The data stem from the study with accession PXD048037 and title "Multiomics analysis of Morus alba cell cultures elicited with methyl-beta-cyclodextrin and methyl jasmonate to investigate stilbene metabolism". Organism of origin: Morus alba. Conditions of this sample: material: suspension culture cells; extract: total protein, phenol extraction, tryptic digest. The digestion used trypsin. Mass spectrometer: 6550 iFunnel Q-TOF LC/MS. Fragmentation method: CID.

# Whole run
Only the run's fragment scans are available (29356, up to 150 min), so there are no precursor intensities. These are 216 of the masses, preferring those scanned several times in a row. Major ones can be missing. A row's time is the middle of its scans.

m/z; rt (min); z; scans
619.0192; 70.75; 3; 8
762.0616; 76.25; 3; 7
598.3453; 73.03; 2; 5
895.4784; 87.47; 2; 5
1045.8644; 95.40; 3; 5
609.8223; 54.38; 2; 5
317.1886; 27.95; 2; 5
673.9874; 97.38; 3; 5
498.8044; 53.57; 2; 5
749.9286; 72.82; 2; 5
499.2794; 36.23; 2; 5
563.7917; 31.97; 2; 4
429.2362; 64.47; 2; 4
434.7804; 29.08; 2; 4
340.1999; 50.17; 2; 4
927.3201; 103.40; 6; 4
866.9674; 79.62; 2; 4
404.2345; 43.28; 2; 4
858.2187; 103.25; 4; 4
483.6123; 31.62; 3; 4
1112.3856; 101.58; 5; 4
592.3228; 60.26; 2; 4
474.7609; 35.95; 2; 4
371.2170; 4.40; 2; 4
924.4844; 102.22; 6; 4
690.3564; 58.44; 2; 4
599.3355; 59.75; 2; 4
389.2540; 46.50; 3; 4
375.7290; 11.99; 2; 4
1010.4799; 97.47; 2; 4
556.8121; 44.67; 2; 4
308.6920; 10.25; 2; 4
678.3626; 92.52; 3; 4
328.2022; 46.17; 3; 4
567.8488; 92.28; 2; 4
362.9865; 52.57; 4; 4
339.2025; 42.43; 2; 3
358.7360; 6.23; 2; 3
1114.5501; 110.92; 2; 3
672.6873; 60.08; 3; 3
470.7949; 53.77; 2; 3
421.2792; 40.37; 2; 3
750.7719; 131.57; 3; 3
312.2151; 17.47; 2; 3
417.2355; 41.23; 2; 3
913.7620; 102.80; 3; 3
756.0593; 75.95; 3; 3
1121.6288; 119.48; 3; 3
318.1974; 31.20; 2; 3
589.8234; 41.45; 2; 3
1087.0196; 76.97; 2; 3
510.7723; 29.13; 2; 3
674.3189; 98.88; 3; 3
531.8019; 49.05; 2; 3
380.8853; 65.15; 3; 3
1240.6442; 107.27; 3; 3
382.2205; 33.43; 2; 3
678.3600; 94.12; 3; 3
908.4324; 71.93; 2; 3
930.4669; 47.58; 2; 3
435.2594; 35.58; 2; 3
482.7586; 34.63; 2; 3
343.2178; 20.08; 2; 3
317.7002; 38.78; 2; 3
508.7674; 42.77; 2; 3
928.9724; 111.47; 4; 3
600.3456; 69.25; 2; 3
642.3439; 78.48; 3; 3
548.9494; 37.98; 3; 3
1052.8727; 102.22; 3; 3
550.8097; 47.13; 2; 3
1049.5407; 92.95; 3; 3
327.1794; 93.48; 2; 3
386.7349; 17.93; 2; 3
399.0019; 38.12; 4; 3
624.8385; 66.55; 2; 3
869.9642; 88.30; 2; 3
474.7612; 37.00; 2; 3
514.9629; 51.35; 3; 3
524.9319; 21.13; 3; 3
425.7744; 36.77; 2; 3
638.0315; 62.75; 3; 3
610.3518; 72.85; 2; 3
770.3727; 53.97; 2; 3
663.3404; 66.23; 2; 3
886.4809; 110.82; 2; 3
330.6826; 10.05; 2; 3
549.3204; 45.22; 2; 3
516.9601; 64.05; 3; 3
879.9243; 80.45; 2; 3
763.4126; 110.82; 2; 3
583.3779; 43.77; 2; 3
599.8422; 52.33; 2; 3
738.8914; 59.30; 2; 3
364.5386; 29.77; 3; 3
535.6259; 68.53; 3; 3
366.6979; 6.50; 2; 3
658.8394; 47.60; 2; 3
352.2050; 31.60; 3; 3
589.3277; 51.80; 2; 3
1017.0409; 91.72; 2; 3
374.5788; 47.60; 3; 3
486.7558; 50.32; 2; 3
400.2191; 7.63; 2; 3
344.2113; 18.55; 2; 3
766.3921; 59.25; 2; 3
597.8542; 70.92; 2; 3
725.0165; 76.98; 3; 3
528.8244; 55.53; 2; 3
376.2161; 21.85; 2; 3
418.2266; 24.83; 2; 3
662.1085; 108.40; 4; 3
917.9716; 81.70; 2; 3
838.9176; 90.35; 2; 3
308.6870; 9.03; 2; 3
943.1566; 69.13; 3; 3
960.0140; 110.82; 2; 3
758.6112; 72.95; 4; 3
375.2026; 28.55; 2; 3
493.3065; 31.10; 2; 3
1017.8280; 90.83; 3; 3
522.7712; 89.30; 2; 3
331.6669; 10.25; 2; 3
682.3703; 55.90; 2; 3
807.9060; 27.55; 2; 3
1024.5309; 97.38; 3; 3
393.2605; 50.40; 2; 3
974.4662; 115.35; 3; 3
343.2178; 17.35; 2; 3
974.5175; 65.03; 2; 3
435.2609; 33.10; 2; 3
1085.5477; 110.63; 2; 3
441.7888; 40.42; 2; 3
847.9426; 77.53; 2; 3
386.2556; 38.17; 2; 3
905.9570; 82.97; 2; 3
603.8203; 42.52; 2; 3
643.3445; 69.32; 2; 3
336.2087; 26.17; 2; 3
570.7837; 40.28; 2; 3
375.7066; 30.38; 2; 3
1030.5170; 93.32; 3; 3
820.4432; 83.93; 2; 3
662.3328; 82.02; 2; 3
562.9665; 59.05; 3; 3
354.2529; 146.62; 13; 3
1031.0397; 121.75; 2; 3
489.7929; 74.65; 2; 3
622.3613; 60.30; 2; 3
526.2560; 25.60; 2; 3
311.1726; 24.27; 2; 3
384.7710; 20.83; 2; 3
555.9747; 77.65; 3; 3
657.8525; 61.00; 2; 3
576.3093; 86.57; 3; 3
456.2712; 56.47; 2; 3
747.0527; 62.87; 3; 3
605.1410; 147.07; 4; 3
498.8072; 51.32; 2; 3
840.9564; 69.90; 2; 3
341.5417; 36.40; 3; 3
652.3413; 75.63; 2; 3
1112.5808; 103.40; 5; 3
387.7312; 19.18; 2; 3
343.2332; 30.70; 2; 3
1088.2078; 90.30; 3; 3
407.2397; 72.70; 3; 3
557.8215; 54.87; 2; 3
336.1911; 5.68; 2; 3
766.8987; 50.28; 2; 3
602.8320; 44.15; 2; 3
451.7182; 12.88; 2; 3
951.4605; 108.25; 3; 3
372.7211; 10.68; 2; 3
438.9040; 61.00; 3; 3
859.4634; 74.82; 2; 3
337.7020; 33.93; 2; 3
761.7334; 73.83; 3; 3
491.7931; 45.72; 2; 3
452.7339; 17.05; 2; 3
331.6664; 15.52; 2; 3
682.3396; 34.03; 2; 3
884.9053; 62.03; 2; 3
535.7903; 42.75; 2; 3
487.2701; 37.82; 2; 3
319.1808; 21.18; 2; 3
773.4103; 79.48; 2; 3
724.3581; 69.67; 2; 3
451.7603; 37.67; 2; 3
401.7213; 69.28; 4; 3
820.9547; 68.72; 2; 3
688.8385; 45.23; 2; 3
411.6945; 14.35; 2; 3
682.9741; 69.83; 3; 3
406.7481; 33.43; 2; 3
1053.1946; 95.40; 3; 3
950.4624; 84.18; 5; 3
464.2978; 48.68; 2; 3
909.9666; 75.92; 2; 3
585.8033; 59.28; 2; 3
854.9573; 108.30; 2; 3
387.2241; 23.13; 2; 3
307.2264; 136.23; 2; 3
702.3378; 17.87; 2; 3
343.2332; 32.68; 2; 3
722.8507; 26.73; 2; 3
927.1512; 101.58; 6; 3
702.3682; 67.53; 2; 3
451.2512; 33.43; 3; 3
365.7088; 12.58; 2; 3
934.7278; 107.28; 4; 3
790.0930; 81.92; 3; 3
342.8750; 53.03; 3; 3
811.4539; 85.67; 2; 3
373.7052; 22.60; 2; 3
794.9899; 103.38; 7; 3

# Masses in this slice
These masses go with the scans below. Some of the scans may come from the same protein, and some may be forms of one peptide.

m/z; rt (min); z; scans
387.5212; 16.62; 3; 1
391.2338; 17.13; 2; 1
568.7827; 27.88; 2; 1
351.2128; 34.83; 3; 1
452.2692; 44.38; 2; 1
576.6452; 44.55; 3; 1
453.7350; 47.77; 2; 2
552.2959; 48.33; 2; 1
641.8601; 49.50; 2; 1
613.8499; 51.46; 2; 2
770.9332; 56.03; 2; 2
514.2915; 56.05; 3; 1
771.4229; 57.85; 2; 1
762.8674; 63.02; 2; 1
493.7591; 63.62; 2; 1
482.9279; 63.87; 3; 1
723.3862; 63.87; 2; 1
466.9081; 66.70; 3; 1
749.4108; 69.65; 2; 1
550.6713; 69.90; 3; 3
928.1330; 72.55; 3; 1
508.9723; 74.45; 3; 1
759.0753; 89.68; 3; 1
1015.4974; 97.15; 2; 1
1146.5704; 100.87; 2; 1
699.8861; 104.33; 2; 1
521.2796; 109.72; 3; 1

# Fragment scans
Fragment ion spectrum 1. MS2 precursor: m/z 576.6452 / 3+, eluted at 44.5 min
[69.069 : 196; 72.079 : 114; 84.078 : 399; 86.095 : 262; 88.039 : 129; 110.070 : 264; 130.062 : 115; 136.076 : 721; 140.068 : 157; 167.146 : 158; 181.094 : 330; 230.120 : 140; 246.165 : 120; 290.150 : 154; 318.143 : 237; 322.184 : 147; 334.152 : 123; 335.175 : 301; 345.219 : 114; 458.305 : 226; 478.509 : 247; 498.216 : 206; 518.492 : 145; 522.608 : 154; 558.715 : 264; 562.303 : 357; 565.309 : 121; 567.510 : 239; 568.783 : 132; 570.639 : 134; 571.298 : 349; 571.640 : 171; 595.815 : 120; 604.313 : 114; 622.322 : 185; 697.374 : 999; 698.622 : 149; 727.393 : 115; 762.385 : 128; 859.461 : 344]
Marked peaks: {"345.219": "y3", "458.305": "y4", "859.461": "y8", "697.374": "y14 2+", "335.175": "b2", "571.298": "b11 2+", "318.143": "b2-NH3", "570.639": "p-H2O 3+", "322.184": "int. IAH", "72.079": "imm. V", "86.095": "imm. L/I", "110.070": "imm. H", "136.076": "imm. Y"}
Top candidate: YK(+43.01)GIAHGVGQSEILGR (35%) / another sequence or form (65%)

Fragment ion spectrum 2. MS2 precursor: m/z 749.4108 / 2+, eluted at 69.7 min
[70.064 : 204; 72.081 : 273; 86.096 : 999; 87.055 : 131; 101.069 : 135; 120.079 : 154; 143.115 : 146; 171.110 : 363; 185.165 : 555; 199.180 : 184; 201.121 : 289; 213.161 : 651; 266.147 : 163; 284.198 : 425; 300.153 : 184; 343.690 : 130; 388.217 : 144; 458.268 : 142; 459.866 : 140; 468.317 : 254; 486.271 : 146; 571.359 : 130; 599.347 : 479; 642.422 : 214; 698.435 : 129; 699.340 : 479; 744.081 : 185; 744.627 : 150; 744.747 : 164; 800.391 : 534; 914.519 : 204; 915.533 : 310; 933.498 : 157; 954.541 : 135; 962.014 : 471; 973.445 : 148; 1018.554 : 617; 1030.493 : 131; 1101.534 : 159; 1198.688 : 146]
Marked peaks: {"699.340": "y7", "800.391": "y8", "1030.493": "y10", "1101.534": "y11", "171.110": "b2", "284.198": "b3", "468.317": "b5", "599.347": "b6", "698.435": "b7", "143.115": "a2", "571.359": "a6", "201.121": "int. VT", "70.064": "imm. P", "72.081": "imm. V", "86.096": "imm. L/I"}
Top candidate: GILIAMVTPGSPADR (99%)

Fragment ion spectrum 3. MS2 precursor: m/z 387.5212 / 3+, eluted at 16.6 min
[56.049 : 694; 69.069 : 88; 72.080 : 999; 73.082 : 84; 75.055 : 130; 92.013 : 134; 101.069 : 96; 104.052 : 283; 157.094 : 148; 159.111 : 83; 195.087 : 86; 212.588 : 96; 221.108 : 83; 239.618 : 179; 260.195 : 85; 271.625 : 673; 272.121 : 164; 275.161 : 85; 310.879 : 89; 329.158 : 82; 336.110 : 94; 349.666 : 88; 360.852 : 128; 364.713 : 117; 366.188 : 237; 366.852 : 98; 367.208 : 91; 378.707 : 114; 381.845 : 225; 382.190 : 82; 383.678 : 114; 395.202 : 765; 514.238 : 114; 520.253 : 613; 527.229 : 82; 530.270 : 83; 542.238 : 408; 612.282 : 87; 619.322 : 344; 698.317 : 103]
Marked peaks: {"520.253": "y5", "619.322": "y6", "383.678": "y7 2+", "395.202": "b4", "542.238": "b5", "271.625": "b5 2+", "349.666": "b7 2+", "367.208": "a4", "366.188": "p-CH4SO 3+", "381.845": "p-NH3 3+", "72.080": "imm. V", "101.069": "imm. Q", "104.052": "imm. M", "73.082": "imm. V M+1"}
Top candidate: HTGVM(+15.99)VGMGQK (80%) / another sequence or form (20%)

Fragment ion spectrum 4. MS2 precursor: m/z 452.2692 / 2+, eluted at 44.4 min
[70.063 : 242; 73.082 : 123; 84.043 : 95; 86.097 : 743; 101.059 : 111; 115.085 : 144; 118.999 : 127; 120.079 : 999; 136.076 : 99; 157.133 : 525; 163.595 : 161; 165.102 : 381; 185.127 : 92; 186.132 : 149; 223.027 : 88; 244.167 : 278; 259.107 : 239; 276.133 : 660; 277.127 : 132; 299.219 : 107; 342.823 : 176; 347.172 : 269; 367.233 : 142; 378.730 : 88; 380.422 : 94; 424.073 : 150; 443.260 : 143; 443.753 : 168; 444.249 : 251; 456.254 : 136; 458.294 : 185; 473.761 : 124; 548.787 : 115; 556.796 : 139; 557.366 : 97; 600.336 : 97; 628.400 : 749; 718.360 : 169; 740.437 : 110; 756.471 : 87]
Marked peaks: {"244.167": "y2", "458.294": "y4", "557.366": "y5", "628.400": "y6", "756.471": "y7", "378.730": "y7 2+", "276.133": "b2", "347.172": "b3", "259.107": "b2-NH3", "443.260": "p-H2O 2+", "443.753": "p-NH3 2+", "70.063": "imm. P", "84.043": "imm. Q-NH3", "86.097": "imm. L/I", "120.079": "imm. F"}
Top candidate: FQAVTLPK (98%)

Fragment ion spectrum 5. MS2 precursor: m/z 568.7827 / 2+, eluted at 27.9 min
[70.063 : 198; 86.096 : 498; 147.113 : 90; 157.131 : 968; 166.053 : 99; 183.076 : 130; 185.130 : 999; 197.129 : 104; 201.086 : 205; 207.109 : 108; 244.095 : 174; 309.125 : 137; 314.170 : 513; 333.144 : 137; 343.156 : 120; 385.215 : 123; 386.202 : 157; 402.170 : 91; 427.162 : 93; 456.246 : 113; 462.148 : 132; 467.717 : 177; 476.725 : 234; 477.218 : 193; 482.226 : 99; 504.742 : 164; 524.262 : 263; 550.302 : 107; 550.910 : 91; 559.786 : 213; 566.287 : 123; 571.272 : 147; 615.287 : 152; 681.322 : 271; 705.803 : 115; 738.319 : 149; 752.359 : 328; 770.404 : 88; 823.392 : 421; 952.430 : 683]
Marked peaks: {"147.113": "y1", "566.287": "y6", "681.322": "y7", "752.359": "y8", "823.392": "y9", "952.430": "y10", "476.725": "y10 2+", "185.130": "b2", "314.170": "b3", "385.215": "b4", "456.246": "b5", "571.272": "b6", "467.717": "y10-H2O 2+", "524.262": "y11-H2O 2+", "157.131": "a2", "559.786": "p-H2O 2+", "183.076": "int. EA-H2O", "201.086": "int. EA", "244.095": "int. ADG", "86.096": "imm. L/I"}
Top candidate: AIEAADGGASFK (99%)

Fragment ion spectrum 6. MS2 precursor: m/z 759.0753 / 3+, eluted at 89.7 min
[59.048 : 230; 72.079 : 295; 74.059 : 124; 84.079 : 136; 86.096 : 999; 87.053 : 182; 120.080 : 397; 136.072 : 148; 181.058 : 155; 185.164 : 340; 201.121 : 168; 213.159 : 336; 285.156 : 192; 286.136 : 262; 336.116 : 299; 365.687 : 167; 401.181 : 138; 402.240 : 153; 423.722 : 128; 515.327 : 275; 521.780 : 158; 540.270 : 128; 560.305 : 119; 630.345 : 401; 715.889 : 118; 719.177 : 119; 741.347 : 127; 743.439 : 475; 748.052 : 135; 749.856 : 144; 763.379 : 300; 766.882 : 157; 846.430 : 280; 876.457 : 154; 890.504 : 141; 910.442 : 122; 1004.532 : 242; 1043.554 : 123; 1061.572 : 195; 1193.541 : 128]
Marked peaks: {"402.240": "y3", "515.327": "y4", "630.345": "y5", "743.439": "y6", "890.504": "y7", "1004.532": "y8", "1061.572": "y9", "213.159": "b2", "846.430": "b8", "1043.554": "y9-H2O", "185.164": "a2", "201.121": "int. VT", "286.136": "int. LDG", "336.116": "int. DGY", "72.079": "imm. V", "74.059": "imm. T", "86.096": "imm. L/I", "120.080": "imm. F", "136.072": "imm. Y"}
Top candidate: IVLDGYNAPVTAGNFIDLVQR (90%)

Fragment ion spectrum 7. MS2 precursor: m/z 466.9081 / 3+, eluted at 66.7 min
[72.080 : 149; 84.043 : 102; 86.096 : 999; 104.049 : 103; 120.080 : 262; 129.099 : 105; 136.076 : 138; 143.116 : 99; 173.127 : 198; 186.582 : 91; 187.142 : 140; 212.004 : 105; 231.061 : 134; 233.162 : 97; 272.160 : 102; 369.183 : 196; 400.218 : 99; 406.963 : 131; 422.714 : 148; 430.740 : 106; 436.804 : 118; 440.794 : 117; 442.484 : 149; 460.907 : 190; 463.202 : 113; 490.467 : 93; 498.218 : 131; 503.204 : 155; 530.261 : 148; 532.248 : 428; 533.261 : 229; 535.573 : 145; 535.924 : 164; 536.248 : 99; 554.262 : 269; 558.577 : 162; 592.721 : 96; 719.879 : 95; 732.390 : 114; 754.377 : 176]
Marked peaks: {"554.262": "y4", "754.377": "y6", "369.183": "b3", "532.248": "b4", "536.248": "y4-H2O", "460.907": "p-H2O 3+", "86.096": "imm. L/I", "120.080": "imm. F", "136.076": "imm. Y"}
Top candidate: RPDYISLFMEK (90%)

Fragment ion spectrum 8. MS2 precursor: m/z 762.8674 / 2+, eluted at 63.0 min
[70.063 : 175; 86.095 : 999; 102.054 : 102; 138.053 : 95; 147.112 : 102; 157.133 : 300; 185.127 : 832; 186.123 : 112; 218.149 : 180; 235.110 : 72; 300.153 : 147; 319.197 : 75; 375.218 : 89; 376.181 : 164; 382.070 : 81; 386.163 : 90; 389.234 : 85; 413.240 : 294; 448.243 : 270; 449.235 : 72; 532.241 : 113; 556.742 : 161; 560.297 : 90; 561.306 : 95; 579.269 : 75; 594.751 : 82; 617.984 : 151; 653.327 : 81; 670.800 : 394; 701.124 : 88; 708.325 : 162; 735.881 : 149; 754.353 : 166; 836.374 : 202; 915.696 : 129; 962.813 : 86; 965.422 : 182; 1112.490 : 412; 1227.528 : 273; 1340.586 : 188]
Marked peaks: {"147.112": "y1", "218.149": "y2", "319.197": "y3", "448.243": "y4", "708.325": "y6", "836.374": "y7", "965.422": "y8", "1112.490": "y9", "556.742": "y9 2+", "1227.528": "y10", "1340.586": "y11", "670.800": "y11 2+", "185.127": "b2", "413.240": "b4", "560.297": "b5", "157.133": "a2", "754.353": "p-NH3 2+", "300.153": "int. ALD", "86.095": "imm. L/I", "102.054": "imm. E"}
Top candidate: IALDFEQEMETAK (99%)

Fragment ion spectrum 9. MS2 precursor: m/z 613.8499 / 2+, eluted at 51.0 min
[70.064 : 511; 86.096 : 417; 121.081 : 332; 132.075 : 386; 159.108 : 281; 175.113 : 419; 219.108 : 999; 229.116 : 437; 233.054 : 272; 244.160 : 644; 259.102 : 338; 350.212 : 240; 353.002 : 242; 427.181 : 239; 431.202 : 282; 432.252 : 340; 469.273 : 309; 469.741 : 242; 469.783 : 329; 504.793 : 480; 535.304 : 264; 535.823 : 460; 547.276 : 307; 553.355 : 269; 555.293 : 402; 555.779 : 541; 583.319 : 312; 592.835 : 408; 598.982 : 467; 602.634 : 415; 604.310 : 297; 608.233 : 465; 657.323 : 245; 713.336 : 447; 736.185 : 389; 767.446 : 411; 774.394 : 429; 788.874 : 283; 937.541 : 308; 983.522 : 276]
Marked peaks: {"244.160": "y2", "767.446": "y7", "937.541": "y9", "469.273": "y9 2+", "504.793": "y10 2+", "219.108": "b2", "547.276": "b6", "983.522": "b10", "432.252": "y8-NH3 2+", "70.064": "imm. P", "86.096": "imm. L/I"}
Top candidate: FAAGISSVLHPK (75%) / another sequence or form (25%)

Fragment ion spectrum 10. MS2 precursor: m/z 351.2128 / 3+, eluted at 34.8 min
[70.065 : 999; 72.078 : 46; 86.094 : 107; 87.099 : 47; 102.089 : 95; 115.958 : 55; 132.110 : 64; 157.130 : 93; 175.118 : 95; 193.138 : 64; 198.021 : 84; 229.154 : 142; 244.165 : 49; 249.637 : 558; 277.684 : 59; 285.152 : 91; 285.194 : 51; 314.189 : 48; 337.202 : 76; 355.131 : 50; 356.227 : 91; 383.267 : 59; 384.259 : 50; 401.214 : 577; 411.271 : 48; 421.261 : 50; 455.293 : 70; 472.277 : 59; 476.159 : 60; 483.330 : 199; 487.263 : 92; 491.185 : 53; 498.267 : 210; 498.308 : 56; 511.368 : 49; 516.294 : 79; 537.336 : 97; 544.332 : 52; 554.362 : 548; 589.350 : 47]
Marked peaks: {"175.118": "y1", "401.214": "y3", "498.267": "y4", "249.637": "y4 2+", "285.152": "y5 2+", "285.194": "b2", "384.259": "b3", "483.330": "b4", "554.362": "b5", "277.684": "b5 2+", "537.336": "b5-NH3", "70.065": "imm. P", "72.078": "imm. V", "86.094": "imm. L/I"}
Top candidate: (+43.01)-IKVVAPPER (50%) / IK(+43.01)VVAPPER (35%) / another sequence or form (15%)
The peaks do not settle the modification site.

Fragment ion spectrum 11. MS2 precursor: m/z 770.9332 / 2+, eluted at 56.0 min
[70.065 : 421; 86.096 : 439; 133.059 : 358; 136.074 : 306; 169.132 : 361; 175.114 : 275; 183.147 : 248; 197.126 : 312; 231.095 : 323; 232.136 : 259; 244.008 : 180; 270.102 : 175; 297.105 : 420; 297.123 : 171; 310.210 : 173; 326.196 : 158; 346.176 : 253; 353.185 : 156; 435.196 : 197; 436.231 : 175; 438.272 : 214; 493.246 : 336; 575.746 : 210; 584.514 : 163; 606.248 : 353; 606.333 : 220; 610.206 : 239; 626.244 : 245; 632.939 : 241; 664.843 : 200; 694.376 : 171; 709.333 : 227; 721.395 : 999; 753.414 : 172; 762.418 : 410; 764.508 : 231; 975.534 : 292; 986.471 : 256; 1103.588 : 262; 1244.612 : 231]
Marked peaks: {"232.136": "y2", "346.176": "y3", "493.246": "y4", "606.333": "y5", "975.534": "y8", "1103.588": "y9", "721.395": "y12 2+", "197.126": "b2", "310.210": "b3", "438.272": "b4", "694.376": "b6", "169.132": "a2", "762.418": "p-NH3 2+", "70.065": "imm. P", "86.096": "imm. L/I"}
Top candidate: VPLQQQQLLFNGR (99%)

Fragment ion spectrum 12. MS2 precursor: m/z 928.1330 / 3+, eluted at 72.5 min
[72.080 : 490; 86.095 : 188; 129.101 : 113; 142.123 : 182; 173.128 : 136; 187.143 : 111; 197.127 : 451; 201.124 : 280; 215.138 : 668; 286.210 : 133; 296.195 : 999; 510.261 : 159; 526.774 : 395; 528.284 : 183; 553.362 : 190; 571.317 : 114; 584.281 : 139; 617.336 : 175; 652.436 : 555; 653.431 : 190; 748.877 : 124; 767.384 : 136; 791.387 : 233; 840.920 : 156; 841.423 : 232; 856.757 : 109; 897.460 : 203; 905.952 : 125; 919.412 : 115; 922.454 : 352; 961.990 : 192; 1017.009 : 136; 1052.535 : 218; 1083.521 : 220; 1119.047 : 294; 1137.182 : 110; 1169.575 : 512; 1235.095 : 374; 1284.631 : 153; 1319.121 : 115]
Marked peaks: {"1052.535": "y9", "526.774": "y9 2+", "584.281": "y10 2+", "791.387": "y14 2+", "840.920": "y15 2+", "897.460": "y16 2+", "1083.521": "y19 2+", "1119.047": "y20 2+", "1169.575": "y21 2+", "1235.095": "y22 2+", "1284.631": "y23 2+", "856.757": "y23 3+", "215.138": "b2", "617.336": "b6", "129.101": "y1-H2O", "571.317": "y5-NH3", "1017.009": "y18-H2O 2+", "197.127": "b2-H2O", "296.195": "b3-H2O", "528.284": "b5-H2O", "187.143": "a2", "286.210": "a3", "922.454": "p-NH3 3+", "173.128": "int. TV-CO", "201.124": "int. TV", "72.080": "imm. V", "86.095": "imm. L/I", "841.423": "y15 2+ M+1"}
Top candidate: ITVMTADEQIVSLDVDPHETVENVK (90%)

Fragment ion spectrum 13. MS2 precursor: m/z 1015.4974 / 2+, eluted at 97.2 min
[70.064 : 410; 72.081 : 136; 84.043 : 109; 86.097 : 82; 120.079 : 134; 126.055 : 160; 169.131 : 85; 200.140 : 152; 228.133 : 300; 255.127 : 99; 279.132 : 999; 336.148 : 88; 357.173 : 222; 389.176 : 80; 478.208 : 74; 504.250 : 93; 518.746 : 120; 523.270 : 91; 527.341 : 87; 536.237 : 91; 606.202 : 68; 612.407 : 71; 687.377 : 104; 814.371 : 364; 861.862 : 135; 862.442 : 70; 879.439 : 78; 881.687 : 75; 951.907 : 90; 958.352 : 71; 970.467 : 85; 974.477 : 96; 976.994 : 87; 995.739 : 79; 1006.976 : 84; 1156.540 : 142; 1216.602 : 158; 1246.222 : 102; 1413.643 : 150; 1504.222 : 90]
Marked peaks: {"279.132": "y2", "814.371": "y6", "970.467": "y7", "1156.540": "y8", "1413.643": "y10", "228.133": "b2", "357.173": "b3", "504.250": "b4", "1216.602": "b9", "389.176": "y3-H2O", "200.140": "a2", "1006.976": "p-NH3 2+", "70.064": "imm. P", "84.043": "imm. E-H2O", "86.097": "imm. L/I", "120.079": "imm. F"}
Top candidate: NLEFLEQWRPYFQPY (99%)

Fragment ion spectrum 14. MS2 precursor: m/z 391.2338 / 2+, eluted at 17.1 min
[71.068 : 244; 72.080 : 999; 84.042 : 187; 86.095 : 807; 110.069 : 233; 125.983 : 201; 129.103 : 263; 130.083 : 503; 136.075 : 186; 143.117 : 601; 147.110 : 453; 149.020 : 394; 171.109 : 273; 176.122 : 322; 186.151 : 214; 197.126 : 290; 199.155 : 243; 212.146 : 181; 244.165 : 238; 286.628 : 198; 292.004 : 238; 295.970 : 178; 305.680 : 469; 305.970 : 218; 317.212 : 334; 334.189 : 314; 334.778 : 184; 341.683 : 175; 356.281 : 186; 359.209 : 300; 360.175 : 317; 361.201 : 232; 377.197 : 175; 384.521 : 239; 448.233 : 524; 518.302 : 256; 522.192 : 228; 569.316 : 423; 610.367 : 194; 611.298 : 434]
Marked peaks: nothing assigned
Top candidate: no reliable match

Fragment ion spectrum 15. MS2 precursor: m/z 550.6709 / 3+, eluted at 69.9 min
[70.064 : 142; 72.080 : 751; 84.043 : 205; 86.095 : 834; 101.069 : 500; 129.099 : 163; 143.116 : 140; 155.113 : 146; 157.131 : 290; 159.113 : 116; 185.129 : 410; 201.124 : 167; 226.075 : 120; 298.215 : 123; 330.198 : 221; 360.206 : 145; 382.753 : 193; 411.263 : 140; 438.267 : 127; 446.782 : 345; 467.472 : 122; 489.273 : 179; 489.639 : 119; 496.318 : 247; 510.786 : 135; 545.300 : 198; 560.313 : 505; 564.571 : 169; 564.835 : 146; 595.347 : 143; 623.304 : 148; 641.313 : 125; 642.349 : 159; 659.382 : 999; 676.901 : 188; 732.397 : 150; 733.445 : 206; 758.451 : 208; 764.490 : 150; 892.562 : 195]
Marked peaks: {"489.273": "y4", "560.313": "y5", "659.382": "y6", "330.198": "y6 2+", "758.451": "y7", "676.901": "y12 2+", "733.445": "y13 2+", "185.129": "b2", "298.215": "b3", "764.490": "b7", "382.753": "b7 2+", "892.562": "b8", "446.782": "b8 2+", "496.318": "b9 2+", "642.349": "y6-NH3", "438.267": "b8-NH3 2+", "157.131": "a2", "201.124": "int. SL", "70.064": "imm. P", "72.080": "imm. V", "84.043": "imm. Q-NH3", "86.095": "imm. L/I"}
Top candidate: ALIKPLQQVVANSLR (99%)

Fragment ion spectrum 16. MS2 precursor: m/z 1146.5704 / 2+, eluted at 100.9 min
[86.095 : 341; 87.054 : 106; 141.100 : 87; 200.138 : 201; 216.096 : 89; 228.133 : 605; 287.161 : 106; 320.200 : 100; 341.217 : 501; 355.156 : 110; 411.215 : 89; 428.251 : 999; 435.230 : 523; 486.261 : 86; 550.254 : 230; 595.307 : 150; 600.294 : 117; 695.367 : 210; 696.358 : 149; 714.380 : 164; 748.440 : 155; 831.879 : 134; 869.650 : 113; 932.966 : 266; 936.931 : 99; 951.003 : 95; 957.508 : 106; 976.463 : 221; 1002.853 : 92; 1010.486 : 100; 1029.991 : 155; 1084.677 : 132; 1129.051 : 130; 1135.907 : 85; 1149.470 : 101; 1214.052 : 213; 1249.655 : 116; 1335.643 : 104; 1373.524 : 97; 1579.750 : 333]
Marked peaks: {"435.230": "y3", "550.254": "y4", "1335.643": "y10", "1579.750": "y12", "932.966": "y15 2+", "976.463": "y16 2+", "228.133": "b2", "341.217": "b3", "428.251": "b4", "957.508": "b9", "595.307": "b6-NH3", "695.367": "b7-H2O", "696.358": "b7-NH3", "87.054": "a1", "200.138": "a2", "216.096": "int. NT", "86.095": "imm. L/I"}
Top candidate: NILSPSTPFFFNTLYDPYR (60%) / NLLSPSTPFFFNTLYDPYR (30%)
I/L variants: identical fragment masses.

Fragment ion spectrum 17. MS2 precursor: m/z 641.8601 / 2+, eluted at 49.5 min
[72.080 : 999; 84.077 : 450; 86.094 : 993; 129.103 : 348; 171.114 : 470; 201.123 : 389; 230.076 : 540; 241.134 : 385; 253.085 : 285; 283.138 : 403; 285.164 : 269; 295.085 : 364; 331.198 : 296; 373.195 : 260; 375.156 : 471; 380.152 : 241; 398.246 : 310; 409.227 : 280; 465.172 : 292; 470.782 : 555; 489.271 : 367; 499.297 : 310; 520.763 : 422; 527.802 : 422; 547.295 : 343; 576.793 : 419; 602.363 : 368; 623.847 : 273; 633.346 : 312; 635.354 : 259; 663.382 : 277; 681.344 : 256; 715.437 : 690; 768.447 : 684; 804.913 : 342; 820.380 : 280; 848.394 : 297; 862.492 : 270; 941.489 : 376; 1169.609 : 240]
Marked peaks: {"489.271": "y5", "602.363": "y6", "715.437": "y7", "470.782": "y9 2+", "499.297": "y10 2+", "527.802": "y11 2+", "1169.609": "y12", "681.344": "b7", "576.793": "y12-NH3 2+", "201.123": "a2", "633.346": "p-NH3 2+", "230.076": "int. DGG", "283.138": "int. GPQ", "72.080": "imm. V", "86.094": "imm. L/I"}
Top candidate: IDGGPQILSAGVR (99%)

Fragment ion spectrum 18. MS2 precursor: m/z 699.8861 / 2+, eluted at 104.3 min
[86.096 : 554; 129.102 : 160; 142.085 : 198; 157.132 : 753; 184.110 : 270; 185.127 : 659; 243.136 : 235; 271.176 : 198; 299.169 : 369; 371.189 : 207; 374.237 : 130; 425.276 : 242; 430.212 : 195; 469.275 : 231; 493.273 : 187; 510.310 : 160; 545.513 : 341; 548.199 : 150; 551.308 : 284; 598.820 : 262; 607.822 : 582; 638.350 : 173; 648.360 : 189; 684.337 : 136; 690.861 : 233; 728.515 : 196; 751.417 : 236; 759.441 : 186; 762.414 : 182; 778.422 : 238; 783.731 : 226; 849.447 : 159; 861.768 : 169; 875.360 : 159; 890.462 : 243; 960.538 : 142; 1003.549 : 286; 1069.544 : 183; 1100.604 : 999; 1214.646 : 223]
Marked peaks: {"890.462": "y8", "1003.549": "y9", "1100.604": "y10", "1214.646": "y11", "607.822": "y11 2+", "185.127": "b2", "299.169": "b3", "638.350": "b6", "129.102": "y1-H2O", "493.273": "y9-H2O 2+", "598.820": "y11-H2O 2+", "157.132": "a2", "271.176": "a3", "86.096": "imm. L/I"}
Top candidate: AINPLELAMDALK (80%) / another sequence or form (20%)

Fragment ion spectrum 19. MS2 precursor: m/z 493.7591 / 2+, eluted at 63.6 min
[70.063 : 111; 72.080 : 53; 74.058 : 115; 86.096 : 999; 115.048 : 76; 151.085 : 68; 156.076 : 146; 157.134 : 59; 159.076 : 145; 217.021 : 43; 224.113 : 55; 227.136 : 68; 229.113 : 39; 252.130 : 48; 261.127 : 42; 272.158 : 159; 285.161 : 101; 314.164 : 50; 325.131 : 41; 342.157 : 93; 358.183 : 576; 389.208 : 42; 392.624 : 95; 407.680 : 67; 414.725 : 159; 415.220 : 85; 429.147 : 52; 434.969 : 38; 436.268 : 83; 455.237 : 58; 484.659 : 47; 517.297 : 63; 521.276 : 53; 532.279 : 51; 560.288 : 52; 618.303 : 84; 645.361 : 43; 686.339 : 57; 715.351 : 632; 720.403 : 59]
Marked peaks: {"156.076": "y1", "342.157": "y2", "455.237": "y3", "618.303": "y4", "715.351": "y5", "358.183": "y5 2+", "414.725": "y6 2+", "159.076": "b2", "272.158": "b3", "532.279": "b5", "645.361": "b6", "560.288": "int. PYIW", "70.063": "imm. P", "86.096": "imm. L/I"}
Top candidate: TGLPYIWH (99%)

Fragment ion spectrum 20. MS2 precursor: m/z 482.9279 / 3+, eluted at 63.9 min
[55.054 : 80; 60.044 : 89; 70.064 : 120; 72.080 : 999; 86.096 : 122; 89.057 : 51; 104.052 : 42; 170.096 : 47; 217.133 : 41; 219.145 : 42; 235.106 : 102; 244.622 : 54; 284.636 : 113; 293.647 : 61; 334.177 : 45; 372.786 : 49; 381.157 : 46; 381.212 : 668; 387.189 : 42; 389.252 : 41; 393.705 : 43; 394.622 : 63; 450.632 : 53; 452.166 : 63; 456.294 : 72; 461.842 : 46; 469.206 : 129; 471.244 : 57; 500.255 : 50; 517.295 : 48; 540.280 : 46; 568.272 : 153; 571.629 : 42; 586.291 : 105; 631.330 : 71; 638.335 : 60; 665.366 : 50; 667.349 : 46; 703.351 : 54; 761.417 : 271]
Marked peaks: {"517.295": "y4", "761.417": "y6", "381.212": "y6 2+", "586.291": "b7", "387.189": "y3-NH3", "568.272": "b7-H2O", "667.349": "b8-H2O", "60.044": "imm. S", "70.064": "imm. P", "72.080": "imm. V", "86.096": "imm. L/I"}
Top candidate: VGGGEVSVPFLQEK picked at isotope +1 (55%) / another sequence or form (45%)

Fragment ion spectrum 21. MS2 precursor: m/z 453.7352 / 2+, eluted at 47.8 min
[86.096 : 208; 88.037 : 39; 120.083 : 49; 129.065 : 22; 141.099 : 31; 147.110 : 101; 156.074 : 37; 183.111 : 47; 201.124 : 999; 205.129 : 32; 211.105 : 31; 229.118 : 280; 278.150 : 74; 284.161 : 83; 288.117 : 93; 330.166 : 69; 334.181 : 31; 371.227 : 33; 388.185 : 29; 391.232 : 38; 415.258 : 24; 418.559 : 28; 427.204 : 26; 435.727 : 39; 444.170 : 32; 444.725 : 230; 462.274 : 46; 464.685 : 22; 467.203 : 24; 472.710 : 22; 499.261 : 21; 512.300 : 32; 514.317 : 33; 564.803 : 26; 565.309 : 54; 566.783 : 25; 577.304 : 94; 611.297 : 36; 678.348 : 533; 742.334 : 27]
Marked peaks: {"147.110": "y1", "278.150": "y2", "391.232": "y3", "462.274": "y4", "577.304": "y5", "678.348": "y6", "229.118": "b2", "330.166": "b3", "211.105": "b2-H2O", "611.297": "b6-H2O", "742.334": "b7-H2O", "201.124": "a2", "444.725": "p-H2O 2+", "288.117": "int. TDA", "86.096": "imm. L/I"}
Top candidate: DLTDALMK (99%)

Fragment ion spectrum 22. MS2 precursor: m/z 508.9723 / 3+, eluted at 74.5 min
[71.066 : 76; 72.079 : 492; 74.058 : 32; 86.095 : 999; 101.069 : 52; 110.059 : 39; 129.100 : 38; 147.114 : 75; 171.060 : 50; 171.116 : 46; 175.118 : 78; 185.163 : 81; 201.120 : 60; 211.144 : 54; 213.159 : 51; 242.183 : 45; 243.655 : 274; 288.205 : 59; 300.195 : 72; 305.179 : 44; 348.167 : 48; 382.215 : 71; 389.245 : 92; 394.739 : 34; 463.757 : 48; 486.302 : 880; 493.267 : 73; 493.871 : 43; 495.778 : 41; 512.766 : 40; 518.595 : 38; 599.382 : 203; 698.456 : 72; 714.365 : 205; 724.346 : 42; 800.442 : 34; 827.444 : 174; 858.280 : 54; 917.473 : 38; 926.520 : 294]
Marked peaks: {"175.118": "y1", "288.205": "y2", "389.245": "y3", "486.302": "y4", "243.655": "y4 2+", "599.382": "y5", "300.195": "y5 2+", "698.456": "y6", "242.183": "b2", "714.365": "b6", "827.444": "b7", "926.520": "b8", "463.757": "b8 2+", "185.163": "int. IV-CO", "211.144": "int. IP", "213.159": "int. IV", "72.079": "imm. V", "86.095": "imm. L/I"}
Top candidate: LKDELDIVIPTIR (99%)

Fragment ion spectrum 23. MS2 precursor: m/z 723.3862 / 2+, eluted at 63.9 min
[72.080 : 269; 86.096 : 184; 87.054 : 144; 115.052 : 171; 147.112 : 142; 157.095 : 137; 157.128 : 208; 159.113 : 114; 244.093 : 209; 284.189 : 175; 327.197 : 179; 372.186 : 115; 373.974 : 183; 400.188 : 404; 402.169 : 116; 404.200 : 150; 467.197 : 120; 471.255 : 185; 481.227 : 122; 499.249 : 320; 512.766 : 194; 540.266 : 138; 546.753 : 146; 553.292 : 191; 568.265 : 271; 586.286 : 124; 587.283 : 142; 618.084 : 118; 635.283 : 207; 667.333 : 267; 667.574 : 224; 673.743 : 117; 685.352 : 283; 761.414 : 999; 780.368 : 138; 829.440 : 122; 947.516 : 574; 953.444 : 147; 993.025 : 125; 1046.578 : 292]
Marked peaks: {"147.112": "y1", "761.414": "y6", "947.516": "y8", "1046.578": "y9", "157.095": "b2", "400.188": "b5", "499.249": "b6", "586.286": "b7", "685.352": "b8", "568.265": "b7-H2O", "667.333": "b8-H2O", "372.186": "a5", "471.255": "a6", "244.093": "int. GGE", "72.080": "imm. V", "86.096": "imm. L/I"}
Top candidate: VGGGEVSVPFLQEK (90%)

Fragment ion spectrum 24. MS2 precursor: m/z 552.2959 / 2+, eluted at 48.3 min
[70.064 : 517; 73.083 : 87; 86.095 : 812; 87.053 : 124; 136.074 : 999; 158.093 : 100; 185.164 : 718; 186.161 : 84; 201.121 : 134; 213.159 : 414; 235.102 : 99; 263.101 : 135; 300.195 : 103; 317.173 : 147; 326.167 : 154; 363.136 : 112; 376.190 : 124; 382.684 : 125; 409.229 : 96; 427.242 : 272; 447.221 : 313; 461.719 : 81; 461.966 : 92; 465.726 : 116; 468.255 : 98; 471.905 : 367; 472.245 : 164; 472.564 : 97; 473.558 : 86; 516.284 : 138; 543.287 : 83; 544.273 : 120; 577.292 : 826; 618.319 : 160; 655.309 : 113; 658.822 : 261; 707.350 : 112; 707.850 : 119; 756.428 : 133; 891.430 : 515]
Marked peaks: {"618.319": "y6", "891.430": "y8", "213.159": "b2", "300.195": "b3", "158.093": "y1-NH3", "468.255": "b4-H2O", "185.164": "a2", "543.287": "p-H2O 2+", "86.095": "imm. L/I"}
Top candidate: LVSWDAVSAR (90%)

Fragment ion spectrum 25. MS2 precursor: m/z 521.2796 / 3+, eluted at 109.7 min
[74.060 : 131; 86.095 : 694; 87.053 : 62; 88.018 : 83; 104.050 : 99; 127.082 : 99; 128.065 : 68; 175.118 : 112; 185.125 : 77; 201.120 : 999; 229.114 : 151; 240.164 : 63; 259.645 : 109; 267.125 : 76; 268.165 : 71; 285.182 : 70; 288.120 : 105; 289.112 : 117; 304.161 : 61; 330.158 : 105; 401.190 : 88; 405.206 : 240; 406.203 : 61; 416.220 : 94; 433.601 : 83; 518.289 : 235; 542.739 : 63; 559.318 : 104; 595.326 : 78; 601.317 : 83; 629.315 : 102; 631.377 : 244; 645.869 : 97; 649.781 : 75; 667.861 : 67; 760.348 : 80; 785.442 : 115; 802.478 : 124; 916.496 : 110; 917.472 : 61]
Against scan 21, this peptide measures about 655.36 Da heavier. Shared peaks include scan 21's b2 and b3. Moved by the same mass: scan 21's y1 to 802.478 (y6 here).
Marked peaks: {"175.118": "y1", "304.161": "y2", "405.206": "y3", "518.289": "y4", "259.645": "y4 2+", "631.377": "y5", "802.478": "y6", "559.318": "y9 2+", "229.114": "b2", "330.158": "b3", "629.315": "b6", "760.348": "b7", "785.442": "y6-NH3", "916.496": "y7-NH3", "201.120": "a2", "601.317": "a6", "74.060": "imm. T", "86.095": "imm. L/I", "104.050": "imm. M"}
Top candidate: DLTDALMK(+43.01)ILTER (90%)

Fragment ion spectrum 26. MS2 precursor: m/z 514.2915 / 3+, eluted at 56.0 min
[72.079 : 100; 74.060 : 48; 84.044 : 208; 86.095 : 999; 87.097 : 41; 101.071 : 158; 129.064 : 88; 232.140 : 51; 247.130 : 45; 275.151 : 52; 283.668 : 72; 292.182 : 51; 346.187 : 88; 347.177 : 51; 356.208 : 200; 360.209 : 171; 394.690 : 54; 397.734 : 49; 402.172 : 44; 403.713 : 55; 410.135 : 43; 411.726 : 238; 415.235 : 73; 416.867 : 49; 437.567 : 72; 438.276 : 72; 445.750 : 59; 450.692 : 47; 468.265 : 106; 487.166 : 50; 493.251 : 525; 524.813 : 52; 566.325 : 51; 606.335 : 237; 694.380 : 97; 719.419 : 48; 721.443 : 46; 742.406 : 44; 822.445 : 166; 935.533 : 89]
Same neutral mass as scan 11, at another charge and at about the same time. Recurring here: scan 11's b4, b6, y2, y4 and y5.
Marked peaks: {"232.140": "y2", "346.187": "y3", "493.251": "y4", "247.130": "y4 2+", "606.335": "y5", "719.419": "y6", "360.209": "y6 2+", "438.276": "b4", "566.325": "b5", "694.380": "b6", "822.445": "b7", "935.533": "b8", "72.079": "imm. V", "84.044": "imm. Q-NH3", "86.095": "imm. L/I", "101.071": "imm. Q", "87.097": "imm. L/I M+1"}
Top candidate: VPLQQQQLLFNGR (98%)

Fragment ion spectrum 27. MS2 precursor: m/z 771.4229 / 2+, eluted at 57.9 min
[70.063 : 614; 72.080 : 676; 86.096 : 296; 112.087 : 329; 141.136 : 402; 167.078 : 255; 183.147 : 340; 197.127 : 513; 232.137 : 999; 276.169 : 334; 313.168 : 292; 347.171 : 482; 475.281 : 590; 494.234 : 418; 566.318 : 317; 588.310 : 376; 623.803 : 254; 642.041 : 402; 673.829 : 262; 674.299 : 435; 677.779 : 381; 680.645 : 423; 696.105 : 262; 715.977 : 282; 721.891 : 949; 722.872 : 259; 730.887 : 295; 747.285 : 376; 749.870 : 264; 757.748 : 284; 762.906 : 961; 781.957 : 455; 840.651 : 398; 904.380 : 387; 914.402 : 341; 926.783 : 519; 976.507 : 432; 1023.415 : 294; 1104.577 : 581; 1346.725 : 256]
Compared with scan 26, the neutral mass is about 0.98 Da heavier. Shared peaks include that scan's y2. Shifted by that mass: that scan's y3 to 347.171, y4 to 494.234.
Marked peaks: {"232.137": "y2", "347.171": "y3", "494.234": "y4", "976.507": "y8", "1104.577": "y9", "721.891": "y12 2+", "197.127": "b2", "762.906": "p-NH3 2+", "70.063": "imm. P", "72.080": "imm. V", "86.096": "imm. L/I", "112.087": "imm. R-NH3"}
Top candidate: VPLQQQQLLFN(+0.98)GR (99%)

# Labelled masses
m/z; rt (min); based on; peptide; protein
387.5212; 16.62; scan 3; HTGVM(+15.99)VGMGQK (uncertain); ACT1, if the peptide is right
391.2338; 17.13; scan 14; not assigned; -
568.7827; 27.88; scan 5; AIEAADGGASFK; coproporphyrinogen oxidase (W9S1H4)
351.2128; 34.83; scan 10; (+43.01)-IKVVAPPER (only a guess); ACT1, if the peptide is right
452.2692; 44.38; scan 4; FQAVTLPK; UDP-arabinopyranose mutase (W9QXM6)
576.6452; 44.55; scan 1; YK(+43.01)GIAHGVGQSEILGR (only a guess); DNA damage-inducible protein 1 (W9RCT4), if the peptide is right
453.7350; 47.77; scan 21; DLTDALMK; ACT1
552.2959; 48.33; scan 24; LVSWDAVSAR; superoxide dismutase (A0A6G8IS20)
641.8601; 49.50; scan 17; IDGGPQILSAGVR; GBF-interacting protein 1 N-terminal domain-containing protein (W9QL32)
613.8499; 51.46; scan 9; FAAGISSVLHPK (uncertain); coproporphyrinogen oxidase (W9S1H4), if the peptide is right
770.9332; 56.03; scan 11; VPLQQQQLLFNGR; DNA damage-inducible protein 1 (W9RCT4)
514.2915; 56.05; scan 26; VPLQQQQLLFNGR; DNA damage-inducible protein 1 (W9RCT4)
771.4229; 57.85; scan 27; VPLQQQQLLFN(+0.98)GR; DNA damage-inducible protein 1 (W9RCT4)
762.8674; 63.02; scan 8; IALDFEQEMETAK; a variant or close relative of ACT1
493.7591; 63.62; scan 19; TGLPYIWH; UDP-arabinopyranose mutase (W9QXM6)
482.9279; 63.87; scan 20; VGGGEVSVPFLQEK picked at isotope +1 (uncertain); DNA damage-inducible protein 1 (W9RCT4), if the peptide is right
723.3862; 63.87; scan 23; VGGGEVSVPFLQEK; DNA damage-inducible protein 1 (W9RCT4)
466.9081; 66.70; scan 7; RPDYISLFMEK; superoxide dismutase (A0A6G8IS20)
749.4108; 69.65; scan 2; GILIAMVTPGSPADR; Putative protease Do-like 14 (W9RQ48)
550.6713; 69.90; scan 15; ALIKPLQQVVANSLR; ACT domain-containing protein ACR (W9SNX2)
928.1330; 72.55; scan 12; ITVMTADEQIVSLDVDPHETVENVK; DNA damage-inducible protein 1 (W9RCT4)
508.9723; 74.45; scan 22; LKDELDIVIPTIR; UDP-arabinopyranose mutase (W9QXM6)
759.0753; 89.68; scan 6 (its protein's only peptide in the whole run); IVLDGYNAPVTAGNFIDLVQR; peptidylprolyl isomerase (W9SGV3) (rests on one peptide)
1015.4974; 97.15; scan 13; NLEFLEQWRPYFQPY; UDP-arabinopyranose mutase (W9QXM6)
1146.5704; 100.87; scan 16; NILSPSTPFFFNTLYDPYR (I or L uncertain); UDP-arabinopyranose mutase (W9QXM6)
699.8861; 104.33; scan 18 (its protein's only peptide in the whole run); AINPLELAMDALK (uncertain); Acetylornithine deacetylase (W9SCS1), if the peptide is right (rests on one peptide)
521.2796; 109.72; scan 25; DLTDALMK(+43.01)ILTER; ACT1

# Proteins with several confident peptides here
- Scans 4, 13, 16, 19 and 22: 5 peptides of UDP-arabinopyranose mutase (L484_007366, W9QXM6, Morus notabilis). These scans cover residues 12-39, 127-145, 260-267 and 294-301 of its 365 residues.
- Scans 7 and 24: 2 peptides of superoxide dismutase (A0A6G8IS20, Morus alba). These scans cover residues 247-267 of its 311 residues.
- Scans 8, 21 and 25: 3 peptides of Actin 1 (ACT1, E7D7Z5, Morus alba) or of its close relatives. Scans 3 and 10 may belong here too.
- Scans 11, 12, 23, 26 and 27: 3 peptides of DNA damage-inducible protein 1 (L484_023749, W9RCT4, Morus notabilis). These scans cover residues 3-27, 36-48 and 369-382 of its 475 residues. Scans 1 and 20 may belong here too.